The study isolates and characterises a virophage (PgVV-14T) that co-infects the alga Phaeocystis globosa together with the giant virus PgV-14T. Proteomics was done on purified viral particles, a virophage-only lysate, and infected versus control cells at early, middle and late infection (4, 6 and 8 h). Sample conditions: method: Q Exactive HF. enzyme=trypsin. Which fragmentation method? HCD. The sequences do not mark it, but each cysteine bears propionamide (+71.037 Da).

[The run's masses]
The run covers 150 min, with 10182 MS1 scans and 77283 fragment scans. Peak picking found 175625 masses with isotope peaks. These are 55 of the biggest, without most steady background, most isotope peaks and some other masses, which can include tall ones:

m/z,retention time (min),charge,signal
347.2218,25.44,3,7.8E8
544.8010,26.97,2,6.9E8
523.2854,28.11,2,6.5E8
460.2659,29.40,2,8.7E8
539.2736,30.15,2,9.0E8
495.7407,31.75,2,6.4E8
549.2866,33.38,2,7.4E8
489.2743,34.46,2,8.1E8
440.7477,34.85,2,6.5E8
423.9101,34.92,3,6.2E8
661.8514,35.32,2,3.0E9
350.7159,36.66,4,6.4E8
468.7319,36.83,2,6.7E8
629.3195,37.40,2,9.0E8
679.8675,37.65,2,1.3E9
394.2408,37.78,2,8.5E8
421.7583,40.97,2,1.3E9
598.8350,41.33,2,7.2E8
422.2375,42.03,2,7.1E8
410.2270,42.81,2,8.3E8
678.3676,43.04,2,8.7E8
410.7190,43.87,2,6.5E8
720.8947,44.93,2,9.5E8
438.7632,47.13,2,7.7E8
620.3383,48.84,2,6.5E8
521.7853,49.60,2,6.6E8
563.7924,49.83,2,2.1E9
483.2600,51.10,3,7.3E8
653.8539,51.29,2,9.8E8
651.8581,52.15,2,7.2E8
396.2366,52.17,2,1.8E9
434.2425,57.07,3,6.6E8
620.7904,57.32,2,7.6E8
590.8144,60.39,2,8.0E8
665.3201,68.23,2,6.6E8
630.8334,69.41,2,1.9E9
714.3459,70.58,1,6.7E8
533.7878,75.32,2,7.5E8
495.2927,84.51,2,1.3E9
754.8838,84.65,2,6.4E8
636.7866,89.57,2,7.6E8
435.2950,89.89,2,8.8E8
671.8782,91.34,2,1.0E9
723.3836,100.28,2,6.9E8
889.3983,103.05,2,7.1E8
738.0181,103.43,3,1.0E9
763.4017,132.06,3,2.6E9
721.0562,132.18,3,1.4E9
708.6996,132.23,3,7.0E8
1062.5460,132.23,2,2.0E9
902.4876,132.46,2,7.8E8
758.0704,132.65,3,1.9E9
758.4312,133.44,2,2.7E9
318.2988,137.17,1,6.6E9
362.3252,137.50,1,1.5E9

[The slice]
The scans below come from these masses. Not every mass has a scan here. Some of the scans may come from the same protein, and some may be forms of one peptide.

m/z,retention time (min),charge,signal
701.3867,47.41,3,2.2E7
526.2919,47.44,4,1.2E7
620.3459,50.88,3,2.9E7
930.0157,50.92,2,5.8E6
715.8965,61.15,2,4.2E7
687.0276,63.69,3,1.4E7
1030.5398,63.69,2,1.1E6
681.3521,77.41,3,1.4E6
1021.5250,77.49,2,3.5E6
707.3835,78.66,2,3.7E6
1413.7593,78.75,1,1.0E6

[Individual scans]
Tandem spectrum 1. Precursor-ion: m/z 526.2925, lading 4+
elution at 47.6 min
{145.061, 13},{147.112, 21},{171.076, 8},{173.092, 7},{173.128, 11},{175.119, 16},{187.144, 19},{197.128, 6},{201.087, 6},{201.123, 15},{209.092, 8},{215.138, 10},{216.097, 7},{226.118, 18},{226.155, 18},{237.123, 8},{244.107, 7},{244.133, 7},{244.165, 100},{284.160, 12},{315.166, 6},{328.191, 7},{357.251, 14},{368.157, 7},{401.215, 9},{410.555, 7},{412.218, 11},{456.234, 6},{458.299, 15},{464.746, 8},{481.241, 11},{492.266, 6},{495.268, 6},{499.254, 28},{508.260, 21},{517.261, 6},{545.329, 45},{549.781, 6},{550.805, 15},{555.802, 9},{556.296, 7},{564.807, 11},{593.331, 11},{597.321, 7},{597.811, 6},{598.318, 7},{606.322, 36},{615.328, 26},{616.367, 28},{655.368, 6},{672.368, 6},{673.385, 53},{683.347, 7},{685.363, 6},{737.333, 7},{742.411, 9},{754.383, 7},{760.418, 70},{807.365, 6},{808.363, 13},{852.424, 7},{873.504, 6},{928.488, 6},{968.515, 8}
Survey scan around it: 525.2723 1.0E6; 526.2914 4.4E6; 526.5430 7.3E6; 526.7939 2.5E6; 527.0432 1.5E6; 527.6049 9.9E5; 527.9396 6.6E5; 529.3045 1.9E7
Proposed peptides:
1. DKATNK(me)QQSITISGASTLPK [60%]
2. D(me)KATNKQQSITISGASTLPK [15%]
3. DK(me)ATNKQQSITISGASTLPK [5%]
Source protein: Chaperone protein DnaK (dnaK, R9ZRZ3, Phaeocystis globosa), if the peptide is right
Assignments (first sequence): 145.061 SG internal, 147.112 y1, 173.092 AT internal, 173.128 SI-CO internal, 187.144 IT-CO internal, 197.128 IT-H2O internal, 201.123 SI internal, 215.138 IT internal, 216.097 TN internal, 226.118 b2-H2O, 226.155 y2-H2O, 244.133 b2, 244.165 y2, 315.166 b3, 328.191 y7-H2O^2, 357.251 y3, 410.555 b11^3, 456.234 b8-NH3^2, 458.299 y4, 464.746 b8^2, 499.254 b9-H2O^2, 508.260 b9^2, 545.329 y5, 555.802 b10-H2O^2, 556.296 b10-NH3^2, 564.807 b10^2, 606.322 b11-H2O^2, 615.328 b11^2, 616.367 y6, 655.368 y7-H2O, 672.368 b6, 673.385 y7, 742.411 y8-H2O, 760.418 y8, 873.504 y9, 928.488 b8

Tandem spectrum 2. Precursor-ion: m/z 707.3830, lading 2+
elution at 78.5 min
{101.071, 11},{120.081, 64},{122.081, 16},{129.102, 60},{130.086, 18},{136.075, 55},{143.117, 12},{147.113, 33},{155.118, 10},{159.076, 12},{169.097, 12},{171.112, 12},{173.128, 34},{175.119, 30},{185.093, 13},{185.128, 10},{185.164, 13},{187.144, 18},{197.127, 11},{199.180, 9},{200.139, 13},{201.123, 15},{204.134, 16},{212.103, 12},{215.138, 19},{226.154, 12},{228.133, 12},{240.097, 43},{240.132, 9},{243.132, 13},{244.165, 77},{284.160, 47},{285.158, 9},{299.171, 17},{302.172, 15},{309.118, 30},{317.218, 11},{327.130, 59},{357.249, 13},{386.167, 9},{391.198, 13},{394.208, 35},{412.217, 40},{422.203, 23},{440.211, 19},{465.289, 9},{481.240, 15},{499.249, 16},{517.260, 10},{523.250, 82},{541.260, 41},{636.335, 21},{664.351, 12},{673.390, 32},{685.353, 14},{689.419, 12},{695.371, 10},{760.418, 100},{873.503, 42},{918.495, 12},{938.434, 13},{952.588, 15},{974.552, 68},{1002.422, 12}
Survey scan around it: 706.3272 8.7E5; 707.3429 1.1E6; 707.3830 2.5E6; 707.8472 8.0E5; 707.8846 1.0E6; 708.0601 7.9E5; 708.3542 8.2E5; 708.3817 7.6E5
Proposed peptides:
1. (pyro)-QQSITISGASTLPK [99%]
Source protein: Chaperone protein DnaK (dnaK, R9ZRZ3, Phaeocystis globosa)
Assignments: 101.071 imm(Q), 129.102 y1-H2O, 130.086 y1-NH3, 147.113 y1, 159.076 AS internal, 173.128 SI-CO internal, 187.144 IT-CO internal, 197.127 IT-H2O internal, 201.123 SI internal, 212.103 a2, 215.138 IT internal, 226.154 y2-H2O, 240.097 b2, 244.165 y2, 284.160 SIT-H2O internal, 302.172 SIT internal, 309.118 b3-H2O, 327.130 b3, 357.249 y3, 412.217 a4, 422.203 b4-H2O, 440.211 b4, 523.250 b5-H2O, 541.260 b5, 636.335 b6-H2O, 673.390 y7, 760.418 y8, 873.503 y9, 974.552 y10

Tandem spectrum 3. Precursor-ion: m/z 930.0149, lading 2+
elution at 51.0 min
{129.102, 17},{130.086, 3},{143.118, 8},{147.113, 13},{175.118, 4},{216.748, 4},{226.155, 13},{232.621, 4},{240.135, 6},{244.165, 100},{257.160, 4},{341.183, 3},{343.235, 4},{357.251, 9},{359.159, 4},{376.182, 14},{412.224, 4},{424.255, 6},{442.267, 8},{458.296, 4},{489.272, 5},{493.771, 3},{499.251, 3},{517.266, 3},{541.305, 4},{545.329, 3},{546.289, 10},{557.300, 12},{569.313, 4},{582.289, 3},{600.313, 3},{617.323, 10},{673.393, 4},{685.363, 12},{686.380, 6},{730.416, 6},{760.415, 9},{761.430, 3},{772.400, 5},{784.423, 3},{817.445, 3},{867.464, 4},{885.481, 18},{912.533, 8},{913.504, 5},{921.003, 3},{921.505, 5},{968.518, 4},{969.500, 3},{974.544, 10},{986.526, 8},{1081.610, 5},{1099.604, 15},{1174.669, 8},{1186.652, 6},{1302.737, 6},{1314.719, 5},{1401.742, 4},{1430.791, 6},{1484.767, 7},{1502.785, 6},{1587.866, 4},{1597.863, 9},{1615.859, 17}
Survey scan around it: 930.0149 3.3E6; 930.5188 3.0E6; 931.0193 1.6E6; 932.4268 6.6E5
Against scan 2, the neutral mass is about 445.26 Da heavier. The peaks in common include that scan's y1, y2, y3, y7, y8 and y10. Moved by the same mass: that scan's b2 to 685.363 (b6 here), b3 to 772.400 (b7 here), b4 to 885.481 (b8 here), b5 to 986.526 (b9 here).
Proposed peptides:
1. ATNK(me)QQSITISGASTLPK [85%]
Source protein: Chaperone protein DnaK (dnaK, R9ZRZ3, Phaeocystis globosa)
Assignments: 129.102 y1-H2O, 130.086 y1-NH3, 147.113 y1, 226.155 y2-H2O, 244.165 y2, 257.160 NK(me) internal, 357.251 y3, 412.224 b4-NH3, 458.296 y4, 493.771 b9^2, 541.305 b10-H2O^2, 545.329 y5, 557.300 b5, 673.393 y7, 685.363 b6, 760.415 y8, 772.400 b7, 867.464 b8-H2O, 885.481 b8, 921.003 prec-H2O^2, 921.505 prec-NH3^2, 968.518 b9-H2O, 969.500 b9-NH3, 974.544 y10, 986.526 b9, 1081.610 b10-H2O, 1099.604 b10, 1174.669 y12, 1186.652 b11, 1302.737 y13, 1314.719 b13, 1401.742 b14, 1430.791 y14, 1484.767 b15-H2O, 1502.785 b15, 1587.866 a16, 1597.863 b16-H2O, 1615.859 b16

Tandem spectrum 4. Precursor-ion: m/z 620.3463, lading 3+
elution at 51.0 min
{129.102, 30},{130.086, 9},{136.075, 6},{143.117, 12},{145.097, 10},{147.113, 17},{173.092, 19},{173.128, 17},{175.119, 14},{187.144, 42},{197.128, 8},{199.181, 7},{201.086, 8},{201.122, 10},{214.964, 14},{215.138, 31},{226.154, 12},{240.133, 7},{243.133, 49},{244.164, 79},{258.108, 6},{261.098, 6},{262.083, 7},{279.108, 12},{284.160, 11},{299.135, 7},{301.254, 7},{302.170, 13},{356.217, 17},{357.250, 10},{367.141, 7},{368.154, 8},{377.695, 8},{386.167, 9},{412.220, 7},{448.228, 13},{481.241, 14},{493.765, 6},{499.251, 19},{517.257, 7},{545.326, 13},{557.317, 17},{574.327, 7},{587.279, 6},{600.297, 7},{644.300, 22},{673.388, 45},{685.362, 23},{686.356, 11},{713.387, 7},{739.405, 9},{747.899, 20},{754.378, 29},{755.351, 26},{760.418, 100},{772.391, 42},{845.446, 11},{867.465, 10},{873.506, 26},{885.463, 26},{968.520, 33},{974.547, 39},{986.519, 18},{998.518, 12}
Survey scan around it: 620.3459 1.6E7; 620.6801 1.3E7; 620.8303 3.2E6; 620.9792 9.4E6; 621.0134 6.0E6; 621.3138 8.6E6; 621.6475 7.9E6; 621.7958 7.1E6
The same neutral mass as scan 3, in a different charge state and at about the same time. The peaks in common include that scan's b9^2, y1, y2, y3, y5, y7, y8 and y10.
Proposed peptides:
1. ATNK(me)QQSITISGASTLPK [85%]
Source protein: Chaperone protein DnaK (dnaK, R9ZRZ3, Phaeocystis globosa)
Assignments: 129.102 y1-H2O, 130.086 y1-NH3, 145.097 a2, 147.113 y1, 173.092 b2, 173.128 SI-CO internal, 187.144 IT-CO internal, 197.128 IT-H2O internal, 201.122 SI internal, 215.138 IT internal, 226.154 y2-H2O, 244.164 y2, 284.160 SIT-H2O internal, 302.170 SIT internal, 357.250 y3, 377.695 b7-H2O^2, 412.220 b4-NH3, 493.765 b9^2, 545.326 y5, 673.388 y7, 685.362 b6, 754.378 b7-H2O, 760.418 y8, 772.391 b7, 867.465 b8-H2O, 873.506 y9, 968.520 b9-H2O, 974.547 y10, 986.519 b9

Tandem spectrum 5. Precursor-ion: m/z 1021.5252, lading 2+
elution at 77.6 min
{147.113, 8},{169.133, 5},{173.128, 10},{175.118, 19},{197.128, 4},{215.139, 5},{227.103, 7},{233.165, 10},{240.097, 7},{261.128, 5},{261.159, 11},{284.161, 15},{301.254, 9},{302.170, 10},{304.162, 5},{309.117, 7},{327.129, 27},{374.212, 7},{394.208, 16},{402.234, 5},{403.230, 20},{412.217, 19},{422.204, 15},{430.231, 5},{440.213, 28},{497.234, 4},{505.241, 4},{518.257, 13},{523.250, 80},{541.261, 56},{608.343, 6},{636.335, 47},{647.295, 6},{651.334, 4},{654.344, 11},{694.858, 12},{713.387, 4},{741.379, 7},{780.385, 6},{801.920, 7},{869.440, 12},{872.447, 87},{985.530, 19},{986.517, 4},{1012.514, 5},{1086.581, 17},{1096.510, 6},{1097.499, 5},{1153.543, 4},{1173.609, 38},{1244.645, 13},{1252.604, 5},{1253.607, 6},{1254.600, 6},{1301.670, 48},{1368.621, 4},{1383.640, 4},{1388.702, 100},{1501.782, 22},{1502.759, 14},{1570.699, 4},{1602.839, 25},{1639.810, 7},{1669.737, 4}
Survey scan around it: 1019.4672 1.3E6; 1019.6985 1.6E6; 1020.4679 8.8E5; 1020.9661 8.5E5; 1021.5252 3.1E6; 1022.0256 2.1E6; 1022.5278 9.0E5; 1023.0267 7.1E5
Relative to scan 2, this peptide measures about 628.28 Da heavier. Shared peaks include that scan's b2, b3, b4 and b5. Shifted by that mass: scan 2's y2 to 872.447 (y7 here), y3 to 985.530 (y8 here), y7 to 1301.670 (y12 here), y8 to 1388.702 (y13 here), y9 to 1501.782 (y14 here).
Proposed peptides:
1. (pyro)-QQSITISGASTLPKEDVER [99%]
Source protein: Chaperone protein DnaK (dnaK, R9ZRZ3, Phaeocystis globosa)
Assignments: 175.118 y1, 197.128 IT-H2O internal, 215.139 IT internal, 240.097 b2, 284.161 SIT-H2O internal, 302.170 SIT internal, 304.162 y2, 309.117 b3-H2O, 327.129 b3, 403.230 y3, 412.217 a4, 422.204 b4-H2O, 430.231 QSIT internal, 440.213 b4, 518.257 y4, 523.250 b5-H2O, 541.261 b5, 636.335 b6-H2O, 647.295 y5, 651.334 y12^2, 654.344 b6, 694.858 y13^2, 713.387 a7, 741.379 b7, 780.385 b8-H2O, 801.920 y15^2, 869.440 b9, 872.447 y7, 985.530 y8, 1012.514 prec-H2O^2, 1086.581 y9, 1173.609 y10, 1244.645 y11, 1301.670 y12, 1388.702 y13, 1501.782 y14, 1602.839 y15, 1639.810 b16

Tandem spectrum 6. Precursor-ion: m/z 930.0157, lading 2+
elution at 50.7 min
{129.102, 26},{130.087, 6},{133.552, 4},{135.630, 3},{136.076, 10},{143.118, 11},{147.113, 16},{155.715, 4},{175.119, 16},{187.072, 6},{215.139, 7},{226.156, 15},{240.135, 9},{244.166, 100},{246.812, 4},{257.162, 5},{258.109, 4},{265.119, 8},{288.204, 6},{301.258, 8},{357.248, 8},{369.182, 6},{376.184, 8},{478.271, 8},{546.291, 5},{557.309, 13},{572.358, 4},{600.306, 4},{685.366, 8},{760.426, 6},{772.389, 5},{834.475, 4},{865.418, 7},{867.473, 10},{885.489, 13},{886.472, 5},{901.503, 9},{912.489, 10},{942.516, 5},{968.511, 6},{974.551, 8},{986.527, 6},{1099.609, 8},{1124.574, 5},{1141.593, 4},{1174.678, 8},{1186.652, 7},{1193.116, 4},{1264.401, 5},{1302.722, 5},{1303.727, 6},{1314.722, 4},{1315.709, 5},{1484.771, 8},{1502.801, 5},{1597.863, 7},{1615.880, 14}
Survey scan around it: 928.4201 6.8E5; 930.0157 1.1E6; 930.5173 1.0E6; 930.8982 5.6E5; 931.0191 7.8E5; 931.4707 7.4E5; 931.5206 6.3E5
The same neutral mass as scan 4, in a different charge state and at about the same time. Shared peaks include scan 4's b6, b7, b9, y1, y2, y3, y8 and y10.
Proposed peptides:
1. ATNK(me)QQSITISGASTLPK [85%]
Source protein: Chaperone protein DnaK (dnaK, R9ZRZ3, Phaeocystis globosa)
Assignments: 129.102 y1-H2O, 130.087 y1-NH3, 147.113 y1, 215.139 IT internal, 226.156 y2-H2O, 244.166 y2, 257.162 NK(me) internal, 357.248 y3, 557.309 b5, 685.366 b6, 760.426 y8, 772.389 b7, 867.473 b8-H2O, 885.489 b8, 968.511 b9-H2O, 974.551 y10, 986.527 b9, 1099.609 b10, 1174.678 y12, 1186.652 b11, 1302.722 y13, 1303.727 y13+i, 1314.722 b13, 1484.771 b15-H2O, 1502.801 b15, 1597.863 b16-H2O, 1615.880 b16

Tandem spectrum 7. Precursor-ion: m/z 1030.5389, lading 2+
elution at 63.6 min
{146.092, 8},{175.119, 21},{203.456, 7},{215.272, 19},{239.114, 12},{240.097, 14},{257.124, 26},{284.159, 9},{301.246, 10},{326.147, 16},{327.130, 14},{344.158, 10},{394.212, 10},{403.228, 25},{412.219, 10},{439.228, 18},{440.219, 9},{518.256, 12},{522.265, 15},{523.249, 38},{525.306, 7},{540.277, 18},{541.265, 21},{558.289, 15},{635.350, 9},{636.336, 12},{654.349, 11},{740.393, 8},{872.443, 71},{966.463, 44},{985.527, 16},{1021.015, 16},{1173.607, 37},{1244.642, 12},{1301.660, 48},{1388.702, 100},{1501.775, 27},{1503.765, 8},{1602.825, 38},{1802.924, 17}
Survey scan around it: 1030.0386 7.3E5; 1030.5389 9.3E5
Proposed peptides:
1. QQSITISGASTLPKEDVER as its M+1 isotope [99%]
Source protein: Chaperone protein DnaK (dnaK, R9ZRZ3, Phaeocystis globosa)
Assignments: 175.119 y1, 239.114 b2-H2O, 240.097 b2-NH3, 257.124 b2, 326.147 b3-H2O, 327.130 b3-NH3, 344.158 b3, 403.228 y3, 439.228 b4-H2O, 440.219 b4-NH3, 518.256 y4, 540.277 b5-H2O, 541.265 b5-NH3, 558.289 b5, 654.349 b6-NH3, 740.393 b7-H2O, 872.443 y7, 985.527 y8, 1021.015 prec-H2O^2, 1173.607 y10, 1244.642 y11, 1301.660 y12, 1388.702 y13, 1501.775 y14, 1602.825 y15, 1802.924 y17

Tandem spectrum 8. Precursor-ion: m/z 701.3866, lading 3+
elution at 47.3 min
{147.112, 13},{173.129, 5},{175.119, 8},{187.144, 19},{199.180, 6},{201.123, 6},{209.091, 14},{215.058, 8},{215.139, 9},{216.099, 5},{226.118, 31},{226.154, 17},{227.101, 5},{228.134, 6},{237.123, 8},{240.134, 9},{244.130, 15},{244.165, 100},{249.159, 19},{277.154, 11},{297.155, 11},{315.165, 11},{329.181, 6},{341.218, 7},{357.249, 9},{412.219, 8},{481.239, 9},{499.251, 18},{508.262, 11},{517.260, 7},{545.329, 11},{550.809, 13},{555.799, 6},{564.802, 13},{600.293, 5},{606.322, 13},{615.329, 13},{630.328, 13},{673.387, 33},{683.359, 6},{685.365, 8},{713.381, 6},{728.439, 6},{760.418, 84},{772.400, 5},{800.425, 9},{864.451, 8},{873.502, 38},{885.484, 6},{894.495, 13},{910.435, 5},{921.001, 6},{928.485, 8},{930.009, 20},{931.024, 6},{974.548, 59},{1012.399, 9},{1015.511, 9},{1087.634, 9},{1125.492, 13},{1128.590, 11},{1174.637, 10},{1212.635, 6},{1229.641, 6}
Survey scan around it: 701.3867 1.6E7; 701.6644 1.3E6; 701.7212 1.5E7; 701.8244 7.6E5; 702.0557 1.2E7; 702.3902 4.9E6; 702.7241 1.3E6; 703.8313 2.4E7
Compared with scan 4, the neutral mass is about 243.12 Da heavier. Shared peaks include that scan's y1, y2, y3, y5, y7, y8, y9 and y10. Moved by the same mass, divided by the ion's charge: scan 4's b6 to 928.485 (b8 here), b7 to 1015.511 (b9 here), b9 to 1229.641 (b11 here), b9^2 to 615.329 (b11^2 here).
Proposed peptides:
1. DKATNK(me)QQSITISGASTLPK [80%]
Source protein: Chaperone protein DnaK (dnaK, R9ZRZ3, Phaeocystis globosa), if the peptide is right
Assignments: 147.112 y1, 173.129 SI-CO internal, 187.144 IT-CO internal, 201.123 SI internal, 215.139 IT internal, 216.099 TN internal, 226.118 b2-H2O, 226.154 y2-H2O, 227.101 b2-NH3, 244.130 b2, 244.165 y2, 297.155 b3-H2O, 315.165 b3, 329.181 QSI internal, 357.249 y3, 499.251 b9-H2O^2, 508.262 b9^2, 545.329 y5, 555.799 b10-H2O^2, 564.802 b10^2, 606.322 b11-H2O^2, 615.329 b11^2, 673.387 y7, 760.418 y8, 800.425 b7, 864.451 b17-H2O^2, 873.502 y9, 885.484 y17-H2O^2, 894.495 y17^2, 928.485 b8, 974.548 y10, 1015.511 b9, 1087.634 y11, 1128.590 b10, 1229.641 b11

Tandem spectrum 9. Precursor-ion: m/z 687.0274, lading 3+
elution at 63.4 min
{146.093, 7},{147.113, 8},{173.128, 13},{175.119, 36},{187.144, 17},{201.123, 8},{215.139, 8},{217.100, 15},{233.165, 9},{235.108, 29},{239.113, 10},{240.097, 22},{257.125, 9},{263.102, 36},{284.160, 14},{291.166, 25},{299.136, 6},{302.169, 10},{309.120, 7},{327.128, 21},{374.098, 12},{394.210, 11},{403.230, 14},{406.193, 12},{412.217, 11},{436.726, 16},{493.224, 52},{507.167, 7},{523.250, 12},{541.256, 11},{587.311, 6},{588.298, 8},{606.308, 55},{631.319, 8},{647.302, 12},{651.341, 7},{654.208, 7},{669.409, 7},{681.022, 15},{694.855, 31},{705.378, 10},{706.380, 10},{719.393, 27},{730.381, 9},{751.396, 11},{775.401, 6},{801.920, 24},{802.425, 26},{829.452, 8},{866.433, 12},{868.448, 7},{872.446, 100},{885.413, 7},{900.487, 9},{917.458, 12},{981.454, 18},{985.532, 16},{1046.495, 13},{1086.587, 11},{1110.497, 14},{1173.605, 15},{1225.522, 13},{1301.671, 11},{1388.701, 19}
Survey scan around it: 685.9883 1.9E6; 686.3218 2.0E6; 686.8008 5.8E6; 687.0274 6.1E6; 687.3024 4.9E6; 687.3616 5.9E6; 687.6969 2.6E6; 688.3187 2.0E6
Relative to scan 5, this peptide measures about 17.02 Da heavier. Shared peaks include scan 5's y8, y9, y10, y12, y12^2, y13, y13^2 and y15^2. Moved by the same mass: scan 5's b2 to 257.125.
Proposed peptides:
1. QQSITISGASTLPKEDVER [99%]
Source protein: Chaperone protein DnaK (dnaK, R9ZRZ3, Phaeocystis globosa)
Assignments: 173.128 SI-CO internal, 175.119 y1, 187.144 IT-CO internal, 201.123 SI internal, 215.139 IT internal, 239.113 b2-H2O, 240.097 b2-NH3, 257.125 b2, 284.160 SIT-H2O internal, 302.169 SIT internal, 327.128 b3-NH3, 403.230 y3, 436.726 y7^2, 541.256 b5-NH3, 587.311 y10^2, 647.302 y5, 651.341 y12^2, 681.022 prec-H2O^3, 694.855 y13^2, 751.396 y14^2, 775.401 y6, 801.920 y15^2, 802.425 y15^2+i, 868.448 b9-H2O, 872.446 y7, 985.532 y8, 1086.587 y9, 1173.605 y10, 1301.671 y12, 1388.701 y13

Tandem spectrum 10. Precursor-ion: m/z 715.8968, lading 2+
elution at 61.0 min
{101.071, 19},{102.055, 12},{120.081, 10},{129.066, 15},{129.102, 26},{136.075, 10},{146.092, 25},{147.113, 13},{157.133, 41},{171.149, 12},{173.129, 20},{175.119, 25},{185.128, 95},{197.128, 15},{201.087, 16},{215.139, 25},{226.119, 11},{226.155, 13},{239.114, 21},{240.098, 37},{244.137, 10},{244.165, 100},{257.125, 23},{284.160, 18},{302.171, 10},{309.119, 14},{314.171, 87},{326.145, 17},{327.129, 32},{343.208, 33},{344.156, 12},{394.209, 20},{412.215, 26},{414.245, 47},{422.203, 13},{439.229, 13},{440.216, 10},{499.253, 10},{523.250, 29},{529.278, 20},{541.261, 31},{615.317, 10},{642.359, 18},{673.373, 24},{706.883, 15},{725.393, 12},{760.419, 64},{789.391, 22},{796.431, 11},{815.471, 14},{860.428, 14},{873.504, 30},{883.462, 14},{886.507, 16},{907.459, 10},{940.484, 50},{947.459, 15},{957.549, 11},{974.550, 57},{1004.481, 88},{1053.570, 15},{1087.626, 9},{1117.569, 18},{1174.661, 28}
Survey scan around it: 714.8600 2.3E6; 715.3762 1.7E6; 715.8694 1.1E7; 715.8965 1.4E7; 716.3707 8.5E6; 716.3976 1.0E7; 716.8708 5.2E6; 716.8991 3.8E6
Compared with scan 2, this peptide measures about 17.03 Da heavier. The peaks in common include that scan's y1, y2, y8, y9 and y10. Moved by the same mass: scan 2's b2 to 257.125, b3 to 344.156.
Proposed peptides:
1. QQSITISGASTLPK [99%]
Source protein: Chaperone protein DnaK (dnaK, R9ZRZ3, Phaeocystis globosa)
Assignments: 101.071 a1, 129.102 y1-H2O, 147.113 y1, 226.155 y2-H2O, 239.114 b2-H2O, 240.098 b2-NH3, 244.165 y2, 257.125 b2, 284.160 SIT-H2O internal, 302.171 SIT internal, 326.145 b3-H2O, 327.129 b3-NH3, 344.156 b3, 439.229 b4-H2O, 440.216 b4-NH3, 541.261 b5-NH3, 706.883 prec-H2O^2, 760.419 y8, 873.504 y9, 974.550 y10, 1087.626 y11, 1174.661 y12

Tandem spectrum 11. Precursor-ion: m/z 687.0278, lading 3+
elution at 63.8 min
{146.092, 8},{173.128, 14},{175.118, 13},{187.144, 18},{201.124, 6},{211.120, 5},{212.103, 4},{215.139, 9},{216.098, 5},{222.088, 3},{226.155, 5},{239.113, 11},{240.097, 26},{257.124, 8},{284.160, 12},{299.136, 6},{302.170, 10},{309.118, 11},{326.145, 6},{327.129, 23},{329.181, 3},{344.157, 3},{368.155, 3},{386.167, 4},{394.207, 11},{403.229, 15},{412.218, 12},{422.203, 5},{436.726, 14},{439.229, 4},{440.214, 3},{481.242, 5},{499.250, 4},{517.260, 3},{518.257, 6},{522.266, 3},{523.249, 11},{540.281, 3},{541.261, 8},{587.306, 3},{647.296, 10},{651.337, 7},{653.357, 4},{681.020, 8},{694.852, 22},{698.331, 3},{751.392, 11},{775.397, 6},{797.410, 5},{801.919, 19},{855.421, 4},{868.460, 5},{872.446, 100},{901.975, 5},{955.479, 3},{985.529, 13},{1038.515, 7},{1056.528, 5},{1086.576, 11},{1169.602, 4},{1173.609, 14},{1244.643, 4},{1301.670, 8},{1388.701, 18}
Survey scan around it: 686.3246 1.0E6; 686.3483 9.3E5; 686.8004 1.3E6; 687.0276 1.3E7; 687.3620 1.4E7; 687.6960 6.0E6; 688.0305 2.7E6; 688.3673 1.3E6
Same precursor as scan 9 and at about the same time. Recurring here: that scan's y10, y10^2, y12, y12^2, y13, y13^2, y14^2 and y15^2.
Proposed peptides:
1. QQSITISGASTLPKEDVER [99%]
Source protein: Chaperone protein DnaK (dnaK, R9ZRZ3, Phaeocystis globosa)
Assignments: 173.128 SI-CO internal, 175.118 y1, 187.144 IT-CO internal, 201.124 SI internal, 215.139 IT internal, 216.098 QS internal, 226.155 PK internal, 239.113 b2-H2O, 240.097 b2-NH3, 257.124 b2, 284.160 SIT-H2O internal, 302.170 SIT internal, 326.145 b3-H2O, 327.129 b3-NH3, 329.181 QSI internal, 344.157 b3, 403.229 y3, 436.726 y7^2, 439.229 b4-H2O, 440.214 b4-NH3, 518.257 y4, 540.281 b5-H2O, 541.261 b5-NH3, 587.306 y10^2, 647.296 y5, 651.337 y12^2, 653.357 b6-H2O, 681.020 prec-H2O^3, 694.852 y13^2, 698.331 PKEDVE internal, 751.392 y14^2, 775.397 y6, 797.410 b8-H2O, 801.919 y15^2, 855.421 y7-NH3, 872.446 y7, 901.975 y17^2, 955.479 b10-H2O, 985.529 y8, 1056.528 b11-H2O, 1086.576 y9, 1173.609 y10, 1244.643 y11, 1301.670 y12, 1388.701 y13

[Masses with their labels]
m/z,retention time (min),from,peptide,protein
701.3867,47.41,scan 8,DKATNK(me)QQSITISGASTLPK (uncertain),"dnaK, if the peptide is right"
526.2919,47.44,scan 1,DKATNK(me)QQSITISGASTLPK (uncertain),"dnaK, if the peptide is right"
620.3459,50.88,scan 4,ATNK(me)QQSITISGASTLPK,dnaK
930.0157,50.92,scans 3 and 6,ATNK(me)QQSITISGASTLPK,dnaK
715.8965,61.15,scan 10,QQSITISGASTLPK,dnaK
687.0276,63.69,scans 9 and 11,QQSITISGASTLPKEDVER,dnaK
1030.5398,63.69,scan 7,QQSITISGASTLPKEDVER as its M+1 isotope,dnaK
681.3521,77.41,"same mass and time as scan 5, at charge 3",(pyro)-QQSITISGASTLPKEDVER,dnaK
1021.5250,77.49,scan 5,(pyro)-QQSITISGASTLPKEDVER,dnaK
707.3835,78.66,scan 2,(pyro)-QQSITISGASTLPK,dnaK
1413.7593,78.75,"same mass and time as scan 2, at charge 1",(pyro)-QQSITISGASTLPK,dnaK

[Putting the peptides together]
- Scans 2, 3, 4, 5, 6, 7, 9, 10 and 11: 3 peptides of Chaperone protein DnaK (dnaK, R9ZRZ3, Phaeocystis globosa). These scans cover residues 486-508 of its 620 residues. Scans 1 and 8 may belong here too.